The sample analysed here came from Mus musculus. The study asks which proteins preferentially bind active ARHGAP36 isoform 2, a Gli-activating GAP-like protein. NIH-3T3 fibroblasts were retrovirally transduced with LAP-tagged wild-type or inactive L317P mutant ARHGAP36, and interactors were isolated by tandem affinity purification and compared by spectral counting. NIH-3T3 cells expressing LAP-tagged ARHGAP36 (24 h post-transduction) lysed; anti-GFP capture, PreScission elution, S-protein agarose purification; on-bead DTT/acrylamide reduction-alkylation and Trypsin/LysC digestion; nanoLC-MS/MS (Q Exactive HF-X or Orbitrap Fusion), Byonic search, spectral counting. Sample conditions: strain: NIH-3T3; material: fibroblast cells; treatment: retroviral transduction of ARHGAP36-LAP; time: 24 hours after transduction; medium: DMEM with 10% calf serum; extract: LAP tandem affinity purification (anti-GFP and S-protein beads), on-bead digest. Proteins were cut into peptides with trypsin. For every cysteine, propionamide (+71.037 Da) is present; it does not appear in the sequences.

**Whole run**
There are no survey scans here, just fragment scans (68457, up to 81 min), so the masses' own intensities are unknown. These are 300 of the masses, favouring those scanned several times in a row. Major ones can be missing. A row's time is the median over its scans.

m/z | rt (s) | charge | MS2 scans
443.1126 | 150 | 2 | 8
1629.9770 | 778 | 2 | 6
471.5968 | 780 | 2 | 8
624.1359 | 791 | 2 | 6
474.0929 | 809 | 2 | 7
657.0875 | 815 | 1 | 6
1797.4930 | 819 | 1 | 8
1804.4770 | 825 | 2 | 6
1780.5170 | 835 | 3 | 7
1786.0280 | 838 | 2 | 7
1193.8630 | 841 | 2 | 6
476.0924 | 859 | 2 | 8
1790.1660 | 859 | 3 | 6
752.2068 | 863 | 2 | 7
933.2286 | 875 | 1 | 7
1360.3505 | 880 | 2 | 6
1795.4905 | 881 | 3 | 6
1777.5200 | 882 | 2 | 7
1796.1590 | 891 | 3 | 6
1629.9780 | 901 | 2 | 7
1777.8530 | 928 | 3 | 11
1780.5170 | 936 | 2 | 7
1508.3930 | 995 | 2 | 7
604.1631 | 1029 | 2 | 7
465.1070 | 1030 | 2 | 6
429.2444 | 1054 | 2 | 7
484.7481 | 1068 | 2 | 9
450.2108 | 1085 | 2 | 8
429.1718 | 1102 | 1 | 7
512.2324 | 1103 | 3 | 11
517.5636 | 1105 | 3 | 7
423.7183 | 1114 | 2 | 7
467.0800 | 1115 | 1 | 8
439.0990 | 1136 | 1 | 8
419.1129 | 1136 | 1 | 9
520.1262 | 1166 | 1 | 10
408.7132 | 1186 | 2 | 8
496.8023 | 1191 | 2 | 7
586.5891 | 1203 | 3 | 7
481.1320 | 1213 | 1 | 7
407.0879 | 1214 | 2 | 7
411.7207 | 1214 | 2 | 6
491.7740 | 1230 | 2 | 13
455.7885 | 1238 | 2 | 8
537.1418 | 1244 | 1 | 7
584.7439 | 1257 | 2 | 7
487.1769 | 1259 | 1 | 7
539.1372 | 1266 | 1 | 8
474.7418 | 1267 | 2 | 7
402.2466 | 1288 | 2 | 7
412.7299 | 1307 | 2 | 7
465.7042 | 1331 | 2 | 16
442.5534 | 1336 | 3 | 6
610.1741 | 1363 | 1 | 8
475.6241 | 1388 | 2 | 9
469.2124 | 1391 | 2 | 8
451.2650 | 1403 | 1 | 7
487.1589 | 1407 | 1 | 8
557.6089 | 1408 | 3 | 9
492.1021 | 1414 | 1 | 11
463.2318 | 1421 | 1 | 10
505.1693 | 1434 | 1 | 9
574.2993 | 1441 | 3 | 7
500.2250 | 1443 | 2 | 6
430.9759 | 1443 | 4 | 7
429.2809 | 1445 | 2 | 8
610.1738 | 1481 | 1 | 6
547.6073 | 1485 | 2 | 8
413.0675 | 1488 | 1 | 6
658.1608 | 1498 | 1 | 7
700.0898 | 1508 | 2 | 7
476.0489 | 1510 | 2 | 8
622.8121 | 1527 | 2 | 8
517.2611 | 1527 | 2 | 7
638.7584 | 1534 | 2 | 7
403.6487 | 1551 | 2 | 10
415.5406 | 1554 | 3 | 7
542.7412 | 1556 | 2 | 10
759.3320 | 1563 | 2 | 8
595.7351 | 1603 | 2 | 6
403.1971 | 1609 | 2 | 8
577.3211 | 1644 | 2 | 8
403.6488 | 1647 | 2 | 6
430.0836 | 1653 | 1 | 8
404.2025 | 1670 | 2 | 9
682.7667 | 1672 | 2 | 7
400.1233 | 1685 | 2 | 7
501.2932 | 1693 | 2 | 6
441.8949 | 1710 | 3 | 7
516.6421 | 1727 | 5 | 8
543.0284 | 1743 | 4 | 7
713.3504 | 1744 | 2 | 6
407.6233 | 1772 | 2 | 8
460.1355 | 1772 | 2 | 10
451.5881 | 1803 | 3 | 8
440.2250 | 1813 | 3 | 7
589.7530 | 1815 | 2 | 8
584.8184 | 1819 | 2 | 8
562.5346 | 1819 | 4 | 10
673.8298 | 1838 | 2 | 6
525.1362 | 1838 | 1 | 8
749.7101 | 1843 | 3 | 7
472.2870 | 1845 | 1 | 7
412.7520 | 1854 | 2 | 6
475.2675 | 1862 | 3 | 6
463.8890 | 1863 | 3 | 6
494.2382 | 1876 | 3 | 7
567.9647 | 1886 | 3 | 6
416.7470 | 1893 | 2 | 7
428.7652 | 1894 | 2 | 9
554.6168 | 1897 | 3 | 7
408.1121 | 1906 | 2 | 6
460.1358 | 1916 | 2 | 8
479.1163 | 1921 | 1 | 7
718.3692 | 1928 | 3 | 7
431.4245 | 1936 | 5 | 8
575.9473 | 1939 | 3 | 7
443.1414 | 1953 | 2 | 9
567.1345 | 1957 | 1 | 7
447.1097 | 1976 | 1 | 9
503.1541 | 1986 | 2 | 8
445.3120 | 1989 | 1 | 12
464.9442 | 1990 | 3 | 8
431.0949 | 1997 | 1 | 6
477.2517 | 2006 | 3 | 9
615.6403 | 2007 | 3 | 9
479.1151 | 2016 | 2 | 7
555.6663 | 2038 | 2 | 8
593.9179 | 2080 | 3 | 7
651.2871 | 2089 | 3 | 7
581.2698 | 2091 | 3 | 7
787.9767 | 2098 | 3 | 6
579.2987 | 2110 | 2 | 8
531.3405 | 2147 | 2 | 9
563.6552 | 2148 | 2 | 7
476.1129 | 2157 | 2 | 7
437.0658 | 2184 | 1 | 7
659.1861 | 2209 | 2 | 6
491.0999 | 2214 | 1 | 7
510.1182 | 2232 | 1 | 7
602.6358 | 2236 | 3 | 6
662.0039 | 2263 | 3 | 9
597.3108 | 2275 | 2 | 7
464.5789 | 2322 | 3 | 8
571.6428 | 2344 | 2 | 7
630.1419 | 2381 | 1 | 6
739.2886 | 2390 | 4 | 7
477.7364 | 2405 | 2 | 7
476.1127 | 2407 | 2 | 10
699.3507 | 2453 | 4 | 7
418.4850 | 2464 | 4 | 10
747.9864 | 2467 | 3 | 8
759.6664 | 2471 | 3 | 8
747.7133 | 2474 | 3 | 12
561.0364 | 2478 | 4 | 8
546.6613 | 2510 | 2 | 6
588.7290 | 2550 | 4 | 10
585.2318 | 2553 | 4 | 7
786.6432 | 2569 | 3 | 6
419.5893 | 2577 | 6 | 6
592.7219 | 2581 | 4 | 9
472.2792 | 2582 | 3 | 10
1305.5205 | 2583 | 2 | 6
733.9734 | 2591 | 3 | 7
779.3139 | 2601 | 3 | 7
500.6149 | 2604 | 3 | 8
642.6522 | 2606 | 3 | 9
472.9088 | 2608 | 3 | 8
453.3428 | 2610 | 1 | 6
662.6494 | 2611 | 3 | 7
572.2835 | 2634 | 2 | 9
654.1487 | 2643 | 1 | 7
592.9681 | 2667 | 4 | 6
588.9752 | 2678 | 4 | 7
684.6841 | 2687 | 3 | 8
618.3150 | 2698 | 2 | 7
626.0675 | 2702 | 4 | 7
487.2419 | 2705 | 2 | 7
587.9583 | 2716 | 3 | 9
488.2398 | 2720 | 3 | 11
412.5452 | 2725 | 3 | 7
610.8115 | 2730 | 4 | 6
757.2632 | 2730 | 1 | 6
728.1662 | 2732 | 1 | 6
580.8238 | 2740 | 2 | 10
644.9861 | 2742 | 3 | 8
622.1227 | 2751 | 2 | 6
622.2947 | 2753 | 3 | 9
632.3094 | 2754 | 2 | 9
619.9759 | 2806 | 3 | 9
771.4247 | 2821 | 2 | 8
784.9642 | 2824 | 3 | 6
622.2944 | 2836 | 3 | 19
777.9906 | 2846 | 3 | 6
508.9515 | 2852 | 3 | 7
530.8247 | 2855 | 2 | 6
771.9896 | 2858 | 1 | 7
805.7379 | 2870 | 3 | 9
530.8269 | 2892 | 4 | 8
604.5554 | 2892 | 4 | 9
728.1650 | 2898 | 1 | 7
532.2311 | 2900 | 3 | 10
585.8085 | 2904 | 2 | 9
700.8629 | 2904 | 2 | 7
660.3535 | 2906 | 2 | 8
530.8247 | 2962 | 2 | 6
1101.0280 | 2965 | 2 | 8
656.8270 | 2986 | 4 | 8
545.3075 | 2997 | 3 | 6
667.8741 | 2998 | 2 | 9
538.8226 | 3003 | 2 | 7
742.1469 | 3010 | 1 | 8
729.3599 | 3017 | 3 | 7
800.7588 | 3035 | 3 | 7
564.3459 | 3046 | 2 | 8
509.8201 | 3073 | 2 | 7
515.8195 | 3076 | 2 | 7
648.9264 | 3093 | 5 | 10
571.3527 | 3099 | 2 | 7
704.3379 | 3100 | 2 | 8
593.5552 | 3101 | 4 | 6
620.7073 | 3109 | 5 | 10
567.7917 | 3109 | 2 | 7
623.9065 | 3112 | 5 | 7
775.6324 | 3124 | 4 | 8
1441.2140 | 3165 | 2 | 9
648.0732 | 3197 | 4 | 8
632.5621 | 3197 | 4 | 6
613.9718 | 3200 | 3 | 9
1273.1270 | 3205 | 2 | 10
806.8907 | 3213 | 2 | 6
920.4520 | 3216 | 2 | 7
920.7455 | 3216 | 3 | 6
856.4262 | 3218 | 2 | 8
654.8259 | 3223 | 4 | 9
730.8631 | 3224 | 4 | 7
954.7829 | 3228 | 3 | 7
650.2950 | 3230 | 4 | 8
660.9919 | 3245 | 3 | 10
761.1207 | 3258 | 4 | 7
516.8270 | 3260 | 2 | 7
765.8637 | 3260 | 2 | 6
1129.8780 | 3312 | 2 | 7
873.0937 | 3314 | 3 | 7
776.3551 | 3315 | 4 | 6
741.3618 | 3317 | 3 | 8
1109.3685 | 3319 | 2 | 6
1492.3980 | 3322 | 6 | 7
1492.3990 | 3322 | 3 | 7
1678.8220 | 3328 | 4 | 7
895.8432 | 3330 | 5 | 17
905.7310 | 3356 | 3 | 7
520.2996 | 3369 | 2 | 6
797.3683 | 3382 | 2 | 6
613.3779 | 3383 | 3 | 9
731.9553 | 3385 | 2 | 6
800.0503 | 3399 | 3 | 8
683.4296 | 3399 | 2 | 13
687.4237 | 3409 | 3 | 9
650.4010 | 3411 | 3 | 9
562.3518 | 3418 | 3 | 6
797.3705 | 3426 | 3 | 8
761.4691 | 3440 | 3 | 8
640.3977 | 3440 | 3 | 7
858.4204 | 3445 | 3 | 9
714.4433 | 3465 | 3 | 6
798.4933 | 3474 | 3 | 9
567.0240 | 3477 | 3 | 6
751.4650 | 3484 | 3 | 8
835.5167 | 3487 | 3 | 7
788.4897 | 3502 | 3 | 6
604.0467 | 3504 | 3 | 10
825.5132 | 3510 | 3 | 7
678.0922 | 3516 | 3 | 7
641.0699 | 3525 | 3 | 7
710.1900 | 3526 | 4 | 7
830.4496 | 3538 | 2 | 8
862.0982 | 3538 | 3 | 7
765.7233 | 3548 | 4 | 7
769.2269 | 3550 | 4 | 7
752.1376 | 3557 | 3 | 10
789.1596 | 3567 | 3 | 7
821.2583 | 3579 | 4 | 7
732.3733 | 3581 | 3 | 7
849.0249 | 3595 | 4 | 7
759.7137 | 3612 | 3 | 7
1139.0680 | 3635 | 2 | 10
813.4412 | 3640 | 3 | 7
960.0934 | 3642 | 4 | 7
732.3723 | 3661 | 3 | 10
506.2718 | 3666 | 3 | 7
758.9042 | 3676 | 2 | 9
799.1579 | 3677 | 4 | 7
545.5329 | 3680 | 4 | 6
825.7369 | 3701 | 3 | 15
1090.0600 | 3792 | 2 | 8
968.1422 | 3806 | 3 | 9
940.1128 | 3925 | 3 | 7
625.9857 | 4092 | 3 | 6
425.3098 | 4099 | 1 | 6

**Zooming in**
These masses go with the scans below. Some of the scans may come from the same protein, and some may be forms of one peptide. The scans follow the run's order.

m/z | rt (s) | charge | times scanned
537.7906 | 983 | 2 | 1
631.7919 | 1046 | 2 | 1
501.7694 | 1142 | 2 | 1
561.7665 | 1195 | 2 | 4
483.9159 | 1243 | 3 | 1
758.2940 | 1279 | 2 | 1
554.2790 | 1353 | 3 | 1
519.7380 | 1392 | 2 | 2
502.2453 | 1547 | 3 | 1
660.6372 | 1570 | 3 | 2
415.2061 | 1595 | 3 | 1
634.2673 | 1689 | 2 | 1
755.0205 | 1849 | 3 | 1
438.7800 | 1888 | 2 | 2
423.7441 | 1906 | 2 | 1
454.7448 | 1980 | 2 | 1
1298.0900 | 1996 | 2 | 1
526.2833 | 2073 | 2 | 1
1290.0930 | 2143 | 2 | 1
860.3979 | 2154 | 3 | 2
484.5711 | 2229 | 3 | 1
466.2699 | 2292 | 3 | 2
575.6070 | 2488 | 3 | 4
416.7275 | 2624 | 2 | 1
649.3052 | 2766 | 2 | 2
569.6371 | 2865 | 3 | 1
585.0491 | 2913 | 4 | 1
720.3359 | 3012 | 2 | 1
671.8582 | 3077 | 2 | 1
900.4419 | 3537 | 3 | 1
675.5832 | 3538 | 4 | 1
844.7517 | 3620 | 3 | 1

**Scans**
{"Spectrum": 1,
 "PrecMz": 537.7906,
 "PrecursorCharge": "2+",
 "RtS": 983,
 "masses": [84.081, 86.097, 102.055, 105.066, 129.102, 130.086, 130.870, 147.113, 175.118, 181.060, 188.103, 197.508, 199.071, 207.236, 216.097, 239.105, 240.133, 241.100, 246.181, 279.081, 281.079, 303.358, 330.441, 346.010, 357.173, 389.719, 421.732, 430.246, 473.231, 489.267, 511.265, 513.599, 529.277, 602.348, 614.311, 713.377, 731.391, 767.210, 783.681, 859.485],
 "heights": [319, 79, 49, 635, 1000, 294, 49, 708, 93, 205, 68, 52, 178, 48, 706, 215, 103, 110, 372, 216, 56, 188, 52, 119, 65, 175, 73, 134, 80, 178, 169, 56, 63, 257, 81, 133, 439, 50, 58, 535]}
Explained peaks: 147.113 (y1); 246.181 (y2); 489.267 (y4); 602.348 (y5); 731.391 (y6); 859.485 (y7); 430.246 (y7^2+); 216.097 (b2); 473.231 (b4); 129.102 (y1-H2O); 130.086 (y1-NH3); 713.377 (y6-H2O); 421.732 (y7-NH3^2+); 199.071 (b2-NH3); 188.103 (a2); 529.277 (precursor-NH3^2+); 357.173 (internal EIN); 84.081 (imm(K-NH3)); 86.097 (imm(L/I)); 102.055 (imm(E))
What it could be:
#1 SQKEINEVK	99%
Source protein: Cytoskeleton-associated protein 4 (Ckap4, Q8BMK4)

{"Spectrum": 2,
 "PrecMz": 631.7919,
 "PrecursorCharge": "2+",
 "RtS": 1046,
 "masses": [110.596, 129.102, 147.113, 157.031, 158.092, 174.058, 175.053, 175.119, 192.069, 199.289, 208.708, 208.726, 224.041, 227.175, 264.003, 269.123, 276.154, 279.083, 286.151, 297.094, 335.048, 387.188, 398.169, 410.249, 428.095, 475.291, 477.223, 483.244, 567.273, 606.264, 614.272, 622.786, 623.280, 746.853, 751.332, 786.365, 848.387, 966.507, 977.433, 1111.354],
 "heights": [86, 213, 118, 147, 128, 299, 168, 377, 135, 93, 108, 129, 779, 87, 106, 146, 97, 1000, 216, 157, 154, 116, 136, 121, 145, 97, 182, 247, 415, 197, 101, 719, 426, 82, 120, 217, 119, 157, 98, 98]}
Explained peaks: 175.119 (y1); 477.223 (y3); 606.264 (y4); 848.387 (y6); 977.433 (y7); 567.273 (y8^2+); 286.151 (b2); 786.365 (b6); 158.092 (y1-NH3); 269.123 (b2-NH3); 398.169 (b3-NH3); 622.786 (precursor-H2O^2+); 623.280 (precursor-NH3^2+)
What it could be:
#1 ERELEECQR	99%
Source protein: E3 ubiquitin-protein ligase CHIP (Stub1, Q9WUD1)

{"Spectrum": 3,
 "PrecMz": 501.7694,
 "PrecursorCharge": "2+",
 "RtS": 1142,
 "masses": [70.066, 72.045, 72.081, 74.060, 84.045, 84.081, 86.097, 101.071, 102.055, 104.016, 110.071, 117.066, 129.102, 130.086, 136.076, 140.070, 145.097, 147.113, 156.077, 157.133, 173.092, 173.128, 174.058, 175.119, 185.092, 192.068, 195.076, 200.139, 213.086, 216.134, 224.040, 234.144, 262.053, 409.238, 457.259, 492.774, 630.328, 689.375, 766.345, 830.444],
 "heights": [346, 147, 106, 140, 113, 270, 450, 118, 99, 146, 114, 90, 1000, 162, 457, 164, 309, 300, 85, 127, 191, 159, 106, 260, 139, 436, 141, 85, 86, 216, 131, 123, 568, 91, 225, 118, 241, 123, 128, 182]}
Explained peaks: 175.119 (y1); 630.328 (y5); 830.444 (y7); 173.092 (b2); 74.060 (a1); 145.097 (a2); 492.774 (precursor-H2O^2+); 72.081 (imm(V)); 84.045 (imm(Q-NH3)); 86.097 (imm(L/I)); 101.071 (imm(Q))
What it could be:
#1 TASINQNVR	90%
Source protein: Kinesin-like protein KIF18A (Kif18a, Q91WD7)

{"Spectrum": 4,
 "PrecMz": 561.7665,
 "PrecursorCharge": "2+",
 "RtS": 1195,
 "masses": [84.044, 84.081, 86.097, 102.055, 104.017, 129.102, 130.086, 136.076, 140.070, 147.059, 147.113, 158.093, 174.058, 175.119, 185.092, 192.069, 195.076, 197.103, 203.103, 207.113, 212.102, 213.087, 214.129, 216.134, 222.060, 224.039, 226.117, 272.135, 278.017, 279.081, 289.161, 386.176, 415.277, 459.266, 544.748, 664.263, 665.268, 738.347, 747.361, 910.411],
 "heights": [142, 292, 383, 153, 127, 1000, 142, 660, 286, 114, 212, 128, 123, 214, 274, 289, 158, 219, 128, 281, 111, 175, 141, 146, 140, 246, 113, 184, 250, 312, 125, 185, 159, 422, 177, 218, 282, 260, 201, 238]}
Explained peaks: 175.119 (y1); 289.161 (y3); 459.266 (y5); 214.129 (b2); 386.176 (b4); 664.263 (b6); 158.093 (y1-NH3); 272.135 (y3-NH3); 197.103 (b2-NH3); 86.097 (imm(L/I)); 136.076 (imm(Y))
What it could be:
#1 GRGDYDGIGGR	99%
Source protein: ATP-dependent RNA helicase DDX3X (Ddx3x, Q62167)

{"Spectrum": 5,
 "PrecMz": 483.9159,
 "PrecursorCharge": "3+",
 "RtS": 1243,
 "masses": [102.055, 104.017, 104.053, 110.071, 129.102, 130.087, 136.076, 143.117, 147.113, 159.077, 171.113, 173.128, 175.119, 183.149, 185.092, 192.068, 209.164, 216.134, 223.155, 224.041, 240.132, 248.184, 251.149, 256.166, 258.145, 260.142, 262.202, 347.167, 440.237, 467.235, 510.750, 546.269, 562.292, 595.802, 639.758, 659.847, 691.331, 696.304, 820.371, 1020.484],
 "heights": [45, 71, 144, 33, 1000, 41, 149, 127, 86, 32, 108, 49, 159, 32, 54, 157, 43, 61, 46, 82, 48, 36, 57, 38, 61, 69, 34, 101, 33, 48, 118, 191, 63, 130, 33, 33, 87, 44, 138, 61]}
Explained peaks: 175.119 (y1); 347.167 (y3); 562.292 (y5); 691.331 (y6); 820.371 (y7); 467.235 (y8^2+); 1020.484 (y9); 510.750 (y9^2+); 546.269 (y10^2+); 595.802 (y11^2+); 659.847 (y12^2+); 440.237 (y12^3+); 260.142 (b2); 240.132 (internal VAS-H2O); 258.145 (internal VAS); 102.055 (imm(E)); 104.053 (imm(M))
What it could be:
#1 MKVASLEESKGDR	99%
Source protein: Cytoskeleton-associated protein 4 (Ckap4, Q8BMK4)

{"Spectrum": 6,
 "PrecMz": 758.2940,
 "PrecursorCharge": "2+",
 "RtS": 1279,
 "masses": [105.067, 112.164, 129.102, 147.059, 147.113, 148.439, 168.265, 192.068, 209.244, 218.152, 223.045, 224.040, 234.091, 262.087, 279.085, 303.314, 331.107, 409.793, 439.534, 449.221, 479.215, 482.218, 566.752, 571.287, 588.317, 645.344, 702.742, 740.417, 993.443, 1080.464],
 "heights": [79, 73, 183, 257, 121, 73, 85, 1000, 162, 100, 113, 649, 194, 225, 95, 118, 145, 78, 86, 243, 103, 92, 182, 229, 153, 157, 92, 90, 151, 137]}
Explained peaks: 147.113 (y1); 218.152 (y2); 449.221 (y4); 645.344 (y6); 993.443 (y8); 1080.464 (y9); 262.087 (b2); 129.102 (y1-H2O); 234.091 (a2)
What it could be:
#1 SCCSCCPVGCAK	99%
Source protein: Metallothionein-2 (Mt2, P02798)

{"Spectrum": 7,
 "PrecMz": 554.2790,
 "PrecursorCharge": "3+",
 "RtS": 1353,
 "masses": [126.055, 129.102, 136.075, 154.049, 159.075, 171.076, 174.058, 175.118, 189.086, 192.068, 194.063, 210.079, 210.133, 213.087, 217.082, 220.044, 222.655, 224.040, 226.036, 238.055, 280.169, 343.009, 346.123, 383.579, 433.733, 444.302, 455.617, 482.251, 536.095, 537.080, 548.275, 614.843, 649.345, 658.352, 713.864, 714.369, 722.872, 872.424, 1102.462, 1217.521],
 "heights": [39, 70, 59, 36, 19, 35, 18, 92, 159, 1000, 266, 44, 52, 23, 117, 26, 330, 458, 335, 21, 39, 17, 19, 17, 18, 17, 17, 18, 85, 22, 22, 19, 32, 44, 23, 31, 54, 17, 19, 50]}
Explained peaks: 175.118 (y1); 444.302 (y3); 222.655 (y3^2+); 280.169 (y4^2+); 614.843 (y10^2+); 658.352 (y11^2+); 722.872 (y12^2+); 482.251 (y12^3+); 217.082 (b2); 346.123 (b3); 1217.521 (b11); 649.345 (y11-H2O^2+); 713.864 (y12-H2O^2+); 714.369 (y12-NH3^2+); 189.086 (a2); 548.275 (precursor-H2O^3+)
What it could be:
#1 SEESSSRLPEDIRR	90%
Source protein: Cytoskeleton-associated protein 4 (Ckap4, Q8BMK4)

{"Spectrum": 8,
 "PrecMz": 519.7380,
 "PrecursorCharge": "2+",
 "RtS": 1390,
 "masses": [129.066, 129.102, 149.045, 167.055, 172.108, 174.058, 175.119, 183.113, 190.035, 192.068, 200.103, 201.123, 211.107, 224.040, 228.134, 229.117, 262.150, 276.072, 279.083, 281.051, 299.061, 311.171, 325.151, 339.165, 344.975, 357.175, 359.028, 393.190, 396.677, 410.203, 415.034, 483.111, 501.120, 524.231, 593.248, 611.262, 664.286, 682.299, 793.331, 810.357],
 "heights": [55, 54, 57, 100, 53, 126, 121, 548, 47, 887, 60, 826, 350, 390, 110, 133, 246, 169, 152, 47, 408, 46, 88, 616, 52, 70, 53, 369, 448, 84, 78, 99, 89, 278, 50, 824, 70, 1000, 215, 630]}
Explained peaks: 175.119 (y1); 262.150 (y2); 393.190 (y3); 524.231 (y4); 611.262 (y5); 682.299 (y6); 810.357 (y7); 229.117 (b2); 357.175 (b3); 593.248 (y5-H2O); 664.286 (y6-H2O); 793.331 (y7-NH3); 396.677 (y7-H2O^2+); 211.107 (b2-H2O); 339.165 (b3-H2O); 410.203 (b4-H2O); 201.123 (a2); 172.108 (internal QA-CO); 200.103 (internal QA); 228.134 (internal VQ)
What it could be:
#1 EVQASMMSR	99%
Source protein: Cytoskeleton-associated protein 4 (Ckap4, Q8BMK4)

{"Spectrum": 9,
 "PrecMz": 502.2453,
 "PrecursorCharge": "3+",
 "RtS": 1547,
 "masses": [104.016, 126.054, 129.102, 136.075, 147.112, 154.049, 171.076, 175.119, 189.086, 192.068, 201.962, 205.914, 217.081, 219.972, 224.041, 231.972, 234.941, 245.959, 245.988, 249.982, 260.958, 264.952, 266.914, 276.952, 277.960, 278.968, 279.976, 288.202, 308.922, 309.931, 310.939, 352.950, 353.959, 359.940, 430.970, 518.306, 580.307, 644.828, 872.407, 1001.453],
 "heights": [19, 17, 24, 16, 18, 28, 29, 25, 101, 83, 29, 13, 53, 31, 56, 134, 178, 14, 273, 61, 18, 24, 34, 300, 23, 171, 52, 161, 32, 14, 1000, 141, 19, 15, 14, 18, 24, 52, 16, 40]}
Compared with scan 7, the neutral mass is about 156.10 Da lighter. Shared peaks include that scan's b2 and y1. Moved by the same mass, divided by the ion's charge: that scan's y3 to 288.202 (y2 here), y11^2+ to 580.307 (y10^2+ here), y12^2+ to 644.828 (y11^2+ here).
Explained peaks: 175.119 (y1); 288.202 (y2); 580.307 (y10^2+); 644.828 (y11^2+); 217.081 (b2); 189.086 (a2)
What it could be:
#1 SEESSSRLPEDIR	90%
Source protein: Cytoskeleton-associated protein 4 (Ckap4, Q8BMK4)

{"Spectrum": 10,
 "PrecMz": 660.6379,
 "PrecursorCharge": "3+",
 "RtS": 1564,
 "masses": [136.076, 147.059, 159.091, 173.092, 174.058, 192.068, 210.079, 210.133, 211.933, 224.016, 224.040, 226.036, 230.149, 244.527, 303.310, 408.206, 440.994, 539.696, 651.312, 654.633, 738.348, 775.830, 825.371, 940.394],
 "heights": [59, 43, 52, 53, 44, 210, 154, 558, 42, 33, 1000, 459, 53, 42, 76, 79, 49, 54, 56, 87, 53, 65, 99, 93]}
Explained peaks: 408.206 (y4); 651.312 (y6); 738.348 (y7); 825.371 (y8); 940.394 (y9); 775.830 (y14^2+); 173.092 (a2); 654.633 (precursor-H2O^3+); 136.076 (imm(Y)); 159.091 (imm(W))
What it could be:
#1 EATKGFYDKDSSGWSSSK	90%
Source protein: ATP-dependent RNA helicase DDX3X (Ddx3x, Q62167)

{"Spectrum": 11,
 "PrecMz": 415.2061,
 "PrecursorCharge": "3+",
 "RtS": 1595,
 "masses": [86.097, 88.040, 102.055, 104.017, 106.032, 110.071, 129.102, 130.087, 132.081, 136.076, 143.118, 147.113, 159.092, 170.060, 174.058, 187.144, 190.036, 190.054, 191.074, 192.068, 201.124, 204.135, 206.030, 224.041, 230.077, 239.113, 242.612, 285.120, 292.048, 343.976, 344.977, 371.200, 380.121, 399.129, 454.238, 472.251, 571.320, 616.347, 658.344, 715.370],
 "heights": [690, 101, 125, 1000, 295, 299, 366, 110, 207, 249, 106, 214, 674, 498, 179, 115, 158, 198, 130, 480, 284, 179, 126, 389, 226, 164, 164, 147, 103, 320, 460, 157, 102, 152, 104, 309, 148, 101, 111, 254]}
Explained peaks: 147.113 (y1); 371.200 (y3); 472.251 (y4); 571.320 (y5); 658.344 (y6); 715.370 (y7); 129.102 (y1-H2O); 130.087 (y1-NH3); 454.238 (y4-H2O); 399.129 (b3-NH3); 86.097 (imm(L/I)); 88.040 (imm(D)); 110.071 (imm(H)); 159.092 (imm(W))
What it could be:
#1 WNDIGSVTHSK	99%
Source protein: Tyrosine-protein phosphatase non-receptor type 14 (Ptpn14, Q62130)

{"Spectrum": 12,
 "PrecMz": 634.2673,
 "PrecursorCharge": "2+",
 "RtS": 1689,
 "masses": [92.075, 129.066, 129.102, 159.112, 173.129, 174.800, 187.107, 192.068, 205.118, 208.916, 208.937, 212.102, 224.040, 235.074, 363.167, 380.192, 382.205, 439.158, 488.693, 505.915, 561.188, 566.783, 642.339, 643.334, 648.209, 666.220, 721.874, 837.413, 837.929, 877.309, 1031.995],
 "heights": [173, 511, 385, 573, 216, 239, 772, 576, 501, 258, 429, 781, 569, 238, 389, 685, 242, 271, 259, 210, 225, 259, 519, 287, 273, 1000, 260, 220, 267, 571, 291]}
Explained peaks: 205.118 (y2); 235.074 (b2); 666.220 (b6); 877.309 (b8); 187.107 (y2-H2O); 648.209 (b6-H2O); 382.205 (internal APNV)
What it could be:
#1 M(ox)SGECAPNVSVS	85%
Source protein: Keratin, type II cytoskeletal 1 (KRT1, P04264, Homo sapiens) (or a close relative), a common contaminant

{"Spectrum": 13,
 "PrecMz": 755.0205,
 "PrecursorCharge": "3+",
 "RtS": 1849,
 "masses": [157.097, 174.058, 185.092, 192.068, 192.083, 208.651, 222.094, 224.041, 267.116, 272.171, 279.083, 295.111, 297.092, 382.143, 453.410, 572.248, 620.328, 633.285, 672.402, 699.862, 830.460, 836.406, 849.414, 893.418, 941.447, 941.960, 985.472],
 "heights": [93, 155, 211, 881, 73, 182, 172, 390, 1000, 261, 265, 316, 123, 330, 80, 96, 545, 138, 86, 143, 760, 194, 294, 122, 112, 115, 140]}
Explained peaks: 272.171 (y2); 620.328 (y5); 830.460 (y7); 699.862 (y13^2+); 849.414 (y16^2+); 941.447 (y18^2+); 295.111 (b2); 382.143 (b3); 267.116 (a2); 157.097 (internal SP-CO); 185.092 (internal SP)
What it could be:
#1 MYSPSPSDGPASQQPLPNHPR	90%
Source protein: Protein transport protein Sec16A (Sec16a, E9QAT4)

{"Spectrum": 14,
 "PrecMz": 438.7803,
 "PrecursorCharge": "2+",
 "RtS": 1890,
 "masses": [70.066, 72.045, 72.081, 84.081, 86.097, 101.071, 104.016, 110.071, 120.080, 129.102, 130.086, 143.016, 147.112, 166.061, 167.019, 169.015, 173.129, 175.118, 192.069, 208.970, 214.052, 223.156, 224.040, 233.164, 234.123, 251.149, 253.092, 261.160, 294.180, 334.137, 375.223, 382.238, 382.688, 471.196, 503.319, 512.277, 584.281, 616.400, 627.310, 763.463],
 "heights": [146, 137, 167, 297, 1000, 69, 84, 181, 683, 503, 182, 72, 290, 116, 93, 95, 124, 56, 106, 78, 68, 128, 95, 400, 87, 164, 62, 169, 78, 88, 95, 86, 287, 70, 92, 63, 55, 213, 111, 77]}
Explained peaks: 147.112 (y1); 375.223 (y3); 503.319 (y4); 616.400 (y5); 763.463 (y6); 382.238 (y6^2+); 261.160 (b2); 129.102 (y1-H2O); 130.086 (y1-NH3); 233.164 (a2); 72.081 (imm(V)); 84.081 (imm(K-NH3)); 86.097 (imm(L/I)); 120.080 (imm(F))
What it could be:
#1 LFLKVEK	98%
Source protein: Cytoskeleton-associated protein 4 (Ckap4, Q8BMK4)

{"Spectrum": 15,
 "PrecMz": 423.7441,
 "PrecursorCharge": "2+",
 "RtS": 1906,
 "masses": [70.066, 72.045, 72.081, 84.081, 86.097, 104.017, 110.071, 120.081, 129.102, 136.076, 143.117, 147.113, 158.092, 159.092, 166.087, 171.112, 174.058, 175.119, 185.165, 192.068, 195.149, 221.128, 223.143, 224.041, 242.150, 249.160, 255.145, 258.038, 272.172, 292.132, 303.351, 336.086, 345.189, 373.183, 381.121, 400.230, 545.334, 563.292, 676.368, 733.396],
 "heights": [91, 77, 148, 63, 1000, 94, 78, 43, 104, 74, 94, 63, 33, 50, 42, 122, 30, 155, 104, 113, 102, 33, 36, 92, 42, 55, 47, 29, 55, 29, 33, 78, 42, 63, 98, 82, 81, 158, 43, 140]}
Explained peaks: 175.119 (y1); 272.172 (y2); 400.230 (y3); 563.292 (y4); 733.396 (y6); 171.112 (b2); 158.092 (y1-NH3); 255.145 (y2-NH3); 143.117 (a2); 70.066 (imm(P)); 86.097 (imm(L/I)); 136.076 (imm(Y))
What it could be:
#1 LGLYQPR	99%
Source protein: ATP-dependent RNA helicase DDX51 (Ddx51, Q6P9R1)

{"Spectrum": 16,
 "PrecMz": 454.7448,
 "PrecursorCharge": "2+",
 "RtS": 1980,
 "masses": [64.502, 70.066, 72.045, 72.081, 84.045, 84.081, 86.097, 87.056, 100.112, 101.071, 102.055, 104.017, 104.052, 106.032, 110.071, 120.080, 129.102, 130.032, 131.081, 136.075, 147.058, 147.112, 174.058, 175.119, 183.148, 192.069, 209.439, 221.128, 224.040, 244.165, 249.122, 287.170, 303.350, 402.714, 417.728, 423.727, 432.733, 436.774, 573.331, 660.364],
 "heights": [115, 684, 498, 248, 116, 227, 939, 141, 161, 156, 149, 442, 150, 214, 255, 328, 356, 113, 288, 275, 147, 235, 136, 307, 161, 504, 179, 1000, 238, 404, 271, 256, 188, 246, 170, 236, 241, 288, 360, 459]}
Explained peaks: 175.119 (y1); 573.331 (y5); 287.170 (y5^2+); 660.364 (y6); 249.122 (b2); 221.128 (a2); 70.066 (imm(P)); 86.097 (imm(L/I)); 120.080 (imm(F))
What it could be:
#1 TFSPLSTR	35%
Source protein: Neuropilin-1 (Nrp1, P97333), if the peptide is right

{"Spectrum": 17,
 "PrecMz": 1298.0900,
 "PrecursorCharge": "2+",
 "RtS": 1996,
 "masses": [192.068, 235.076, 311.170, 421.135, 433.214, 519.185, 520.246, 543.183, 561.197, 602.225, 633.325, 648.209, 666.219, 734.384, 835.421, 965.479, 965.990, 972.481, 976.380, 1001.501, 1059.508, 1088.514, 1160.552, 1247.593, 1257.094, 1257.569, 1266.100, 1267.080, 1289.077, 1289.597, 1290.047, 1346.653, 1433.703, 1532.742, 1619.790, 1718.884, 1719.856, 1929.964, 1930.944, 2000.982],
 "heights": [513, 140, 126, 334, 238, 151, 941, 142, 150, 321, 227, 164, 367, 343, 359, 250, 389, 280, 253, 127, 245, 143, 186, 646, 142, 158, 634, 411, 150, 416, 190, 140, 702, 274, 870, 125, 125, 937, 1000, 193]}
Relative to scan 12, the neutral mass is about 1327.65 Da heavier. The peaks in common include scan 12's b2 and b6. Moved by the same mass: scan 12's y2 to 1532.742 (y16 here).
Explained peaks: 433.214 (y5); 520.246 (y6); 633.325 (y7); 734.384 (y8); 835.421 (y9); 972.481 (y10); 1059.508 (y11); 1160.552 (y12); 1247.593 (y13); 1346.653 (y14); 1433.703 (y15); 1532.742 (y16); 1619.790 (y17); 1718.884 (y18); 1929.964 (y20); 965.479 (y20^2+); 2000.982 (y21); 235.076 (b2); 421.135 (b4); 666.219 (b6); 976.380 (b9); 602.225 (b6-CH4SO); 648.209 (b6-H2O); 1289.077 (precursor-H2O^2+); 1289.597 (precursor-NH3^2+); 311.170 (internal PNV); 965.990 (y20^2+ isotope)
What it could be:
#1 M(ox)SGECAPNVSVSVSTSHTTISGGGSR	99%
Source protein: Keratin, type II cytoskeletal 1 (KRT1, P04264, Homo sapiens) (or a close relative), a common contaminant

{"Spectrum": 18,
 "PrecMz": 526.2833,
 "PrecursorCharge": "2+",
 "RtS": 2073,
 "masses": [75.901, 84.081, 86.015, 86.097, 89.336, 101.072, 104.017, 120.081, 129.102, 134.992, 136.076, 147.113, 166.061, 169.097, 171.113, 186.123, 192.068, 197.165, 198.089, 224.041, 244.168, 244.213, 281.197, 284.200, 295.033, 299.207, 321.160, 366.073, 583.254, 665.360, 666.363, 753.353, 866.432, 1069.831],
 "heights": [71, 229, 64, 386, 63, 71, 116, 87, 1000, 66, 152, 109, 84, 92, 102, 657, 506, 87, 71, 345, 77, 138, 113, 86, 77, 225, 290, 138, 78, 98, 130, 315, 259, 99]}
Explained peaks: 147.113 (y1); 321.160 (y2); 583.254 (y4); 753.353 (y6); 866.432 (y7); 186.123 (b2); 299.207 (b3); 129.102 (y1-H2O); 169.097 (b2-NH3); 281.197 (b3-H2O); 171.113 (internal IG); 84.081 (imm(K-NH3)); 86.097 (imm(L/I)); 120.081 (imm(F))
What it could be:
#1 GKIGLDFCK	99%
Source protein: ATP-dependent RNA helicase DDX3X (Ddx3x, Q62167) (or a close relative)

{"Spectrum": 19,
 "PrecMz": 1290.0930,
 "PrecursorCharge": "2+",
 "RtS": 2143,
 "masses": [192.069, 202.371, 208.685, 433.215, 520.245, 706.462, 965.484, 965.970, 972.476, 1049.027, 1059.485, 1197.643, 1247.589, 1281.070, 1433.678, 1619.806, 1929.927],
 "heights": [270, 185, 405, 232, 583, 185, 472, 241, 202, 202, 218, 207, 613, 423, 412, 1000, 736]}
Relative to scan 17, the neutral mass is about 15.99 Da lighter. The peaks in common include scan 17's y5, y6, y10, y13, y15, y17, y20 and y20^2+.
Explained peaks: 433.215 (y5); 520.245 (y6); 972.476 (y10); 1247.589 (y13); 1433.678 (y15); 1619.806 (y17); 1929.927 (y20); 965.484 (y20^2+); 1281.070 (precursor-H2O^2+)
What it could be:
#1 MSGECAPNVSVSVSTSHTTISGGGSR	90%
Source protein: Keratin, type II cytoskeletal 1 (KRT1, P04264, Homo sapiens) (or a close relative), a common contaminant

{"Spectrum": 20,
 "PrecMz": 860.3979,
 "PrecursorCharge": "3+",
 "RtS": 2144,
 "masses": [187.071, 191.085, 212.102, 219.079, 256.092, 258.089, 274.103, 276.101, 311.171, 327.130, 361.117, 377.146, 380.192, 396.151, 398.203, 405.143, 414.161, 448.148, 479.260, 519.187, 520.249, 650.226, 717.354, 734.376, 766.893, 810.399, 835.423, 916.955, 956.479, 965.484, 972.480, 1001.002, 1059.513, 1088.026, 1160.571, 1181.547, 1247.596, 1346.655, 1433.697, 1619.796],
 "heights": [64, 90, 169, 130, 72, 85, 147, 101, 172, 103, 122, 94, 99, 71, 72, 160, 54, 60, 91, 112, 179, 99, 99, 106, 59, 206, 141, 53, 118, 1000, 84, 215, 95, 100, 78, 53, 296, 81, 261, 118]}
Same neutral mass as scan 19, in a different charge state and at about the same time. The peaks in common include scan 19's y6, y10, y13, y15, y17 and y20^2+.
Explained peaks: 520.249 (y6); 734.376 (y8); 835.423 (y9); 972.480 (y10); 1059.513 (y11); 1160.571 (y12); 1247.596 (y13); 1346.655 (y14); 1433.697 (y15); 717.354 (y15^2+); 766.893 (y16^2+); 1619.796 (y17); 810.399 (y17^2+); 916.955 (y19^2+); 965.484 (y20^2+); 1001.002 (y21^2+); 1088.026 (y22^2+); 219.079 (b2); 276.101 (b3); 405.143 (b4); 650.226 (b6); 956.479 (y20-H2O^2+); 258.089 (b3-H2O); 191.085 (a2); 377.146 (a4); 187.071 (internal GE); 212.102 (internal PN); 256.092 (internal SGE-H2O); 274.103 (internal SGE); 311.171 (internal PNV); 361.117 (internal GEC); 398.203 (internal PNVS); 448.148 (internal SGEC)
What it could be:
#1 MSGECAPNVSVSVSTSHTTISGGGSR	99%
Source protein: Keratin, type II cytoskeletal 1 (KRT1, P04264, Homo sapiens) (or a close relative), a common contaminant

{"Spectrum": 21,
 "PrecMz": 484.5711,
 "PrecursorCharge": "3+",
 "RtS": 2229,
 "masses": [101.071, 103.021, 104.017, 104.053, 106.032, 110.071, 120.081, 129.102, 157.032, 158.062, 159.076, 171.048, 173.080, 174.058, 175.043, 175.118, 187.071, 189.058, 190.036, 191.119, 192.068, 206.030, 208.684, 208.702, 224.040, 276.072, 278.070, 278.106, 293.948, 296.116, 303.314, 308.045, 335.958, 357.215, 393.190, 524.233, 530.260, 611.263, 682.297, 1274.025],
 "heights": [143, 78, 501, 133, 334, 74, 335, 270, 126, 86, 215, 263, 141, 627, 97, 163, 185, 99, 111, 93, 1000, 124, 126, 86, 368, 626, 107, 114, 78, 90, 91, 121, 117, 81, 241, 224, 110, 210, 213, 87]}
Relative to scan 8, the neutral mass is about 413.23 Da heavier. Shared peaks include that scan's y1, y3, y4, y5 and y6.
Explained peaks: 175.118 (y1); 393.190 (y3); 524.233 (y4); 611.263 (y5); 682.297 (y6); 187.071 (b2); 530.260 (b10^2+); 159.076 (a2); 357.215 (internal VKE); 101.071 (imm(Q)); 104.053 (imm(M))
What it could be:
#1 DAVKEVQASMMSR	99%
Source protein: Cytoskeleton-associated protein 4 (Ckap4, Q8BMK4)

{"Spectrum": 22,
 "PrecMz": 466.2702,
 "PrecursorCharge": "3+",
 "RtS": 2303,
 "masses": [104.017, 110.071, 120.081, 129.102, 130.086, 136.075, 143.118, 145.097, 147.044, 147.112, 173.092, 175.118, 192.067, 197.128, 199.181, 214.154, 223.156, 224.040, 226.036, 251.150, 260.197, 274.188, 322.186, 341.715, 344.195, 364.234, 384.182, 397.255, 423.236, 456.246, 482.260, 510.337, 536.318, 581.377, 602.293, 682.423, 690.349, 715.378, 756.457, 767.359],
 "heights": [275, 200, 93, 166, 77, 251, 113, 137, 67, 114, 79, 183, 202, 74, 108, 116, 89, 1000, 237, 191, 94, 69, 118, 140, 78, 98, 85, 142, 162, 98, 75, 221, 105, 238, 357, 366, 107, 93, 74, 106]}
Explained peaks: 147.112 (y1); 260.197 (y2); 397.255 (y3); 510.337 (y4); 581.377 (y5); 682.423 (y6); 341.715 (y6^2+); 602.293 (b5); 715.378 (b6); 129.102 (y1-H2O); 130.086 (y1-NH3); 322.186 (internal ALH); 364.234 (internal LHI); 423.236 (internal TALH); 110.071 (imm(H))
What it could be:
#1 CKELGITALHIK	99%
Source protein: Small ribosomal subunit protein uS11 (Rps14, P62264)

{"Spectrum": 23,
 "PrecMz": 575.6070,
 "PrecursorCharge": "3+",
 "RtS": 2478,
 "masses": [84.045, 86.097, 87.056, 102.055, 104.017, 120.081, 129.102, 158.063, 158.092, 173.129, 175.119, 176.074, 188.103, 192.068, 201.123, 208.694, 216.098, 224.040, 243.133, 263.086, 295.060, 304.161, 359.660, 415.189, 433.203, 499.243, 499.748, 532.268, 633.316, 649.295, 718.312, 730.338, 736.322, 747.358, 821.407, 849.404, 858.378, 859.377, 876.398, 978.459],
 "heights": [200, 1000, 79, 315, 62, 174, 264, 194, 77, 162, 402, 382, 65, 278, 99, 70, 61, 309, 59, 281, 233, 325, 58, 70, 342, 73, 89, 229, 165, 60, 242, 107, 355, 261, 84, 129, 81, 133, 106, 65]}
Explained peaks: 175.119 (y1); 304.161 (y2); 433.203 (y3); 532.268 (y4); 633.316 (y5); 747.358 (y6); 876.398 (y7); 649.295 (b5); 736.322 (b6); 849.404 (b7); 978.459 (b8); 158.092 (y1-NH3); 415.189 (y3-H2O); 730.338 (y6-NH3); 858.378 (y7-H2O); 859.377 (y7-NH3); 718.312 (b6-H2O); 359.660 (b6-H2O^2+); 102.055 (a1); 821.407 (a7); 173.129 (internal SL-CO); 188.103 (internal NT-CO); 201.123 (internal SL); 216.098 (internal NT); 243.133 (internal LE); 84.045 (imm(E-H2O)); 86.097 (imm(L/I)); 87.056 (imm(N)); 120.081 (imm(F))
What it could be:
#1 ERDFTSLENTVEER	99%
Source protein: Cytoskeleton-associated protein 4 (Ckap4, Q8BMK4)

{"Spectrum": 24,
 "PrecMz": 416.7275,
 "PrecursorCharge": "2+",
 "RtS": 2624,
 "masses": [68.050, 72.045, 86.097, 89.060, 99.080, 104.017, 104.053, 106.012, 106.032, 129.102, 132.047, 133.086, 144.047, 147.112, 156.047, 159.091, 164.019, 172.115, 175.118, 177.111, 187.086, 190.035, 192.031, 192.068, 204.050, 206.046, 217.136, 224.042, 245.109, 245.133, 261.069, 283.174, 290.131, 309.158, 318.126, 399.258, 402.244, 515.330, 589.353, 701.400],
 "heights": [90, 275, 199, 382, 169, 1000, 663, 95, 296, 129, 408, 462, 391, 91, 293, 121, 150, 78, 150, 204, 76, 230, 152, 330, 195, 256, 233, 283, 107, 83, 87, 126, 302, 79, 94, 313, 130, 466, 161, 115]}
Explained peaks: 175.118 (y1); 515.330 (y5); 701.400 (y6); 318.126 (b2); 290.131 (a2); 86.097 (imm(L/I)); 104.053 (imm(M)); 159.091 (imm(W))
What it could be:
#1 MWALVGR	30%
#2 WMAVLGR	5%
Source protein: Translation factor Guf1, mitochondrial (Guf1, Q8C3X4), if the peptide is right

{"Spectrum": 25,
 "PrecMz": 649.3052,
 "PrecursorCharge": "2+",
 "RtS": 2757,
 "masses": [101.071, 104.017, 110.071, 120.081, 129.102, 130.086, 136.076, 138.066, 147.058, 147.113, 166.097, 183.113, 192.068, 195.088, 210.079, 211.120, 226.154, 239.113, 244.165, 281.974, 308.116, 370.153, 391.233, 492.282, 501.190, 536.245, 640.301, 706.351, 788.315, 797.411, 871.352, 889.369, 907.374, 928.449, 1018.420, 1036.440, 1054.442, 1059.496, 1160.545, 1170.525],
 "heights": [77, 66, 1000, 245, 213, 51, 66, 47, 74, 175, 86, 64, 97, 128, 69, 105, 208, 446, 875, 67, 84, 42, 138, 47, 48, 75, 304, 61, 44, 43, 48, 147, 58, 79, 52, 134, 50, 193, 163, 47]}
Explained peaks: 147.113 (y1); 244.165 (y2); 391.233 (y3); 492.282 (y4); 797.411 (y7); 928.449 (y8); 1059.496 (y9); 1160.545 (y10); 239.113 (b2); 370.153 (b3); 501.190 (b4); 907.374 (b8); 1054.442 (b9); 129.102 (y1-H2O); 130.086 (y1-NH3); 226.154 (y2-H2O); 788.315 (b7-H2O); 889.369 (b8-H2O); 1036.440 (b9-H2O); 211.120 (a2); 640.301 (precursor-H2O^2+); 110.071 (imm(H)); 120.081 (imm(F))
What it could be:
#1 HTMMFSATFPK	99%
Source protein: ATP-dependent RNA helicase DDX3X (Ddx3x, Q62167) (or a close relative)

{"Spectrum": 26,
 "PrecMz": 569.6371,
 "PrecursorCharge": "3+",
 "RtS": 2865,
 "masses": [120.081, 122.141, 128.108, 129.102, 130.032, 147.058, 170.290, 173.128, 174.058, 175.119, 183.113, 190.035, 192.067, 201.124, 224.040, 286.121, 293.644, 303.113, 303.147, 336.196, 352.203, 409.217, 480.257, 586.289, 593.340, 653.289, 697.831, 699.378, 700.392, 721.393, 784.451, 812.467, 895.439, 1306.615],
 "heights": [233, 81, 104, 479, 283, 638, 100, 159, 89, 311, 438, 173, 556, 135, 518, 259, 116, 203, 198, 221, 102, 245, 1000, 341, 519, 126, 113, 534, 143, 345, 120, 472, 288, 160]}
Explained peaks: 175.119 (y1); 409.217 (y3); 480.257 (y4); 593.340 (y5); 721.393 (y6); 895.439 (y7); 201.124 (b2); 586.289 (b5); 699.378 (b6); 812.467 (b7); 183.113 (b2-H2O); 173.128 (a2); 303.113 (internal CQ)
What it could be:
#1 VTNRDIICQIAYAR	99%
Source protein: Large ribosomal subunit protein uL18 (Rpl5, P47962)

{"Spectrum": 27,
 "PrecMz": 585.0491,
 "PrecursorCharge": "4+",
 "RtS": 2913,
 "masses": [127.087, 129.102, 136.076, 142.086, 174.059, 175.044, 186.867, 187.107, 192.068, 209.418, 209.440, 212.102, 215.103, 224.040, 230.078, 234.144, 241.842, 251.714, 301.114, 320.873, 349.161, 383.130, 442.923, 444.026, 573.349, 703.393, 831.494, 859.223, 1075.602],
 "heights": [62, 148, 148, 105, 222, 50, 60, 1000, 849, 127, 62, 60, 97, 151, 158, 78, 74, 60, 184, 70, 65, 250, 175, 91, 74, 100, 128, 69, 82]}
Explained peaks: none
What it could be: not identified

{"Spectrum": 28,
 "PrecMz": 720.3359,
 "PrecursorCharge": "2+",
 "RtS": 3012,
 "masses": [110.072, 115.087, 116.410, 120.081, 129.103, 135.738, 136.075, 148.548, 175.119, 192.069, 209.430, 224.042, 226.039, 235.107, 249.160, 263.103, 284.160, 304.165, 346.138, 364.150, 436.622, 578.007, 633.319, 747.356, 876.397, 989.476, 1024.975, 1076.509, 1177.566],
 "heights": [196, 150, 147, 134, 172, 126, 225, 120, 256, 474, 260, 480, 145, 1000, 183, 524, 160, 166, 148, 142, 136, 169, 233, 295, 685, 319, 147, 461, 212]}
Compared with scan 23, the neutral mass is about 285.14 Da lighter. The peaks in common include scan 23's y1, y2, y5, y6 and y7. Shifted by that mass: scan 23's b5 to 364.150 (b3 here).
Explained peaks: 175.119 (y1); 304.165 (y2); 633.319 (y5); 747.356 (y6); 876.397 (y7); 989.476 (y8); 1076.509 (y9); 1177.566 (y10); 263.103 (b2); 364.150 (b3); 346.138 (b3-H2O); 235.107 (a2); 120.081 (imm(F))
What it could be:
#1 DFTSLENTVEER	99%
Source protein: Cytoskeleton-associated protein 4 (Ckap4, Q8BMK4)

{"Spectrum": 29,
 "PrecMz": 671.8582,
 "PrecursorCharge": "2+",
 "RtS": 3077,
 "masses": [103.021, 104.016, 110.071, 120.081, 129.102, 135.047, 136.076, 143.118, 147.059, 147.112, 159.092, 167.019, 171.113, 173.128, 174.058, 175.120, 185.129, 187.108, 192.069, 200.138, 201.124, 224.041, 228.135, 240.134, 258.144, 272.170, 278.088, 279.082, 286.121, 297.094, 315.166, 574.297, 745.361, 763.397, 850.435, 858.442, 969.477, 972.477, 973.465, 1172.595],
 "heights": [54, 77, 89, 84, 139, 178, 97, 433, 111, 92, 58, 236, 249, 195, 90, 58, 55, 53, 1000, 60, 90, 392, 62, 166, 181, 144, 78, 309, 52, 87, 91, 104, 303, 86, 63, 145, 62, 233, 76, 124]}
Explained peaks: 147.112 (y1); 574.297 (y5); 745.361 (y7); 858.442 (y8); 972.477 (y9); 1172.595 (y11); 171.113 (b2); 258.144 (b3); 129.102 (y1-H2O); 240.134 (b3-H2O); 143.118 (a2); 315.166 (internal SLN); 159.092 (imm(W))
What it could be:
#1 AVSLNLGNGPSWK	99%
Source protein: Protein PIMREG (Pimreg, Q8BFY7)

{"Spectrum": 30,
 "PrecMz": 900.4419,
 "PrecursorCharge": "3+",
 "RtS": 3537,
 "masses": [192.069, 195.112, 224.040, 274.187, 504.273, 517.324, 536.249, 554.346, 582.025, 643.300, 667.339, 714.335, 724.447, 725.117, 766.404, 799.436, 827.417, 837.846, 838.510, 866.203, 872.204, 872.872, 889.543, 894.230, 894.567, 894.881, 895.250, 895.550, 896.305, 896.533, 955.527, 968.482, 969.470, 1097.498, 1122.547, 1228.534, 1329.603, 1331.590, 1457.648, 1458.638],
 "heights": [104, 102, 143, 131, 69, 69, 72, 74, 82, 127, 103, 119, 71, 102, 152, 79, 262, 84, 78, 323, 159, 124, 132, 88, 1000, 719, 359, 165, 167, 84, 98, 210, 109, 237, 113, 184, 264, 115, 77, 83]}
Explained peaks: 274.187 (y2); 504.273 (y4); 667.339 (y5); 766.404 (y6); 968.482 (y8); 1097.498 (y9); 1228.534 (y10); 1329.603 (y11); 1457.648 (y12); 643.300 (b5); 714.335 (b6); 827.417 (b7); 955.527 (b8)
What it could be:
#1 ERDIEALKSSLQTMESDVYTEVR	99%
Source protein: Cytoskeleton-associated protein 4 (Ckap4, Q8BMK4)

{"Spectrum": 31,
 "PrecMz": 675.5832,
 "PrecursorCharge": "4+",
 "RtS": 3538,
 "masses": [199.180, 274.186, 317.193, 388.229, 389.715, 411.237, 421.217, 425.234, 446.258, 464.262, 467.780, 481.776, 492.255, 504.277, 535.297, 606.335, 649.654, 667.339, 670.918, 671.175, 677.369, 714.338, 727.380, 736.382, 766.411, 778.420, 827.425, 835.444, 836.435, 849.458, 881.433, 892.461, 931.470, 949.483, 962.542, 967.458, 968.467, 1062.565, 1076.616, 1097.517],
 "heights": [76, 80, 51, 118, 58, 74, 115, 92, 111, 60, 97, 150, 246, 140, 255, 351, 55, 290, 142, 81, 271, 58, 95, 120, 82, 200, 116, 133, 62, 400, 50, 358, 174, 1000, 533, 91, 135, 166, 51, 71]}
The same neutral mass as scan 30, in a different charge state and at about the same time. The peaks in common include that scan's b6, b7, y2, y4, y5, y6, y8 and y9.
Explained peaks: 274.186 (y2); 504.277 (y4); 667.339 (y5); 766.411 (y6); 881.433 (y7); 968.467 (y8); 1097.517 (y9); 714.338 (b6); 827.425 (b7); 736.382 (b13^2+); 967.458 (b17^2+); 727.380 (b13-H2O^2+)
What it could be:
#1 ERDIEALKSSLQTMESDVYTEVR	90%
Source protein: Cytoskeleton-associated protein 4 (Ckap4, Q8BMK4)

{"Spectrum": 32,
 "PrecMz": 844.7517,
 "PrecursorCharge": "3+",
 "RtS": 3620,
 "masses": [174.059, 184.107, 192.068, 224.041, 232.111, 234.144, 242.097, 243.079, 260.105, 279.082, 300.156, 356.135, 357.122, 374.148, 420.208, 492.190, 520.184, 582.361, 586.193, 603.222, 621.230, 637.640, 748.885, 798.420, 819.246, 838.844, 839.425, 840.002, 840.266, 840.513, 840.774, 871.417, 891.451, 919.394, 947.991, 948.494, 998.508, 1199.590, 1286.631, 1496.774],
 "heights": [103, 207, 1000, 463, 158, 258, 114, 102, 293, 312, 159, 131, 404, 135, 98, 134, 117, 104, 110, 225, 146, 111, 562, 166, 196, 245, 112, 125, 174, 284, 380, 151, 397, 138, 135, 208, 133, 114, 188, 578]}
Explained peaks: 234.144 (y2); 420.208 (y4); 1199.590 (y10); 1286.631 (y11); 1496.774 (y13); 748.885 (y13^2+); 798.420 (y14^2+); 891.451 (y16^2+); 947.991 (y17^2+); 998.508 (y18^2+); 260.105 (b2); 374.148 (b3); 242.097 (b2-H2O); 243.079 (b2-NH3); 356.135 (b3-H2O); 357.122 (b3-NH3); 520.184 (b4-NH3); 621.230 (b5-NH3); 919.394 (b8-H2O); 232.111 (a2); 300.156 (internal IGE); 948.494 (y17^2+ isotope)
What it could be:
#1 QMNYTIGEVPISFVDRVYGESK	99%
Source protein: Dolichol-phosphate mannosyltransferase subunit 1 (Dpm1, O70152)

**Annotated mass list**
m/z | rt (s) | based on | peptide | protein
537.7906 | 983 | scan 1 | SQKEINEVK | Ckap4
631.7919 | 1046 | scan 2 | ERELEECQR | Stub1
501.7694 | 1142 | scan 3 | TASINQNVR | Kif18a
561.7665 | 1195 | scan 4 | GRGDYDGIGGR | Ddx3x
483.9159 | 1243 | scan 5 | MKVASLEESKGDR | Ckap4
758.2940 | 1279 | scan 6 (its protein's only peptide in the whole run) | SCCSCCPVGCAK | Mt2 (rests on one peptide)
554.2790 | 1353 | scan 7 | SEESSSRLPEDIRR | Ckap4
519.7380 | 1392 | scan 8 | EVQASMMSR | Ckap4
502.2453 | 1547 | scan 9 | SEESSSRLPEDIR | Ckap4
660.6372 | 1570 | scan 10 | EATKGFYDKDSSGWSSSK | Ddx3x
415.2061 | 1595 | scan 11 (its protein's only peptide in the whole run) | WNDIGSVTHSK | Ptpn14 (rests on one peptide)
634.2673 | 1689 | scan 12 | M(ox)SGECAPNVSVS | KRT1 of Homo sapiens (or a close relative), a contaminant
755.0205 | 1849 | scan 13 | MYSPSPSDGPASQQPLPNHPR | Sec16a
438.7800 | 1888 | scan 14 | LFLKVEK | Ckap4
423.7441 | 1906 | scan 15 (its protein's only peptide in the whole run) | LGLYQPR | Ddx51 (rests on one peptide)
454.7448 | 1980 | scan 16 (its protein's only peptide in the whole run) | TFSPLSTR (only a guess) | Nrp1, if the peptide is right (rests on one peptide)
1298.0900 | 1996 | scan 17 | M(ox)SGECAPNVSVSVSTSHTTISGGGSR | KRT1 of Homo sapiens (or a close relative), a contaminant
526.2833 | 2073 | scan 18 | GKIGLDFCK | Ddx3x (or a close relative)
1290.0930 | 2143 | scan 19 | MSGECAPNVSVSVSTSHTTISGGGSR | KRT1 of Homo sapiens (or a close relative), a contaminant
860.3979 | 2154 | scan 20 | MSGECAPNVSVSVSTSHTTISGGGSR | KRT1 of Homo sapiens (or a close relative), a contaminant
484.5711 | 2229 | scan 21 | DAVKEVQASMMSR | Ckap4
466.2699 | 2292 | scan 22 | CKELGITALHIK | Rps14
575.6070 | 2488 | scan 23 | ERDFTSLENTVEER | Ckap4
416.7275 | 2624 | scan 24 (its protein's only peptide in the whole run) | MWALVGR (only a guess) | Guf1, if the peptide is right (rests on one peptide)
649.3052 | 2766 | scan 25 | HTMMFSATFPK | Ddx3x (or a close relative)
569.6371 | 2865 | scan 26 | VTNRDIICQIAYAR | Rpl5
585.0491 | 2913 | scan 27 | unlabelled | -
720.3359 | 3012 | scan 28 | DFTSLENTVEER | Ckap4
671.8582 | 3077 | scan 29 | AVSLNLGNGPSWK | Pimreg
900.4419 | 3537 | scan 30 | ERDIEALKSSLQTMESDVYTEVR | Ckap4
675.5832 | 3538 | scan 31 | ERDIEALKSSLQTMESDVYTEVR | Ckap4
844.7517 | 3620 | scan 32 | QMNYTIGEVPISFVDRVYGESK | Dpm1

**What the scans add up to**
- Scans 1, 5, 7, 8, 9, 14, 21, 23, 28, 30 and 31: 10 peptides of Cytoskeleton-associated protein 4 (Ckap4, Q8BMK4). These scans cover residues 206-219, 241-262, 271-306, 339-352 and 564-570 of its 575 residues.
- Scans 4, 10, 18 and 25: 4 peptides of ATP-dependent RNA helicase DDX3X (Ddx3x, Q62167). These scans cover residues 47-64, 100-110, 334-342 and 377-387 of its 662 residues. 2 of the peptides could also come from a close relative.
- Scans 12, 17, 19 and 20: 2 peptides of Keratin, type II cytoskeletal 1 (KRT1, P04264, Homo sapiens), a common contaminant. These scans cover residues 493-518 of its 644 residues.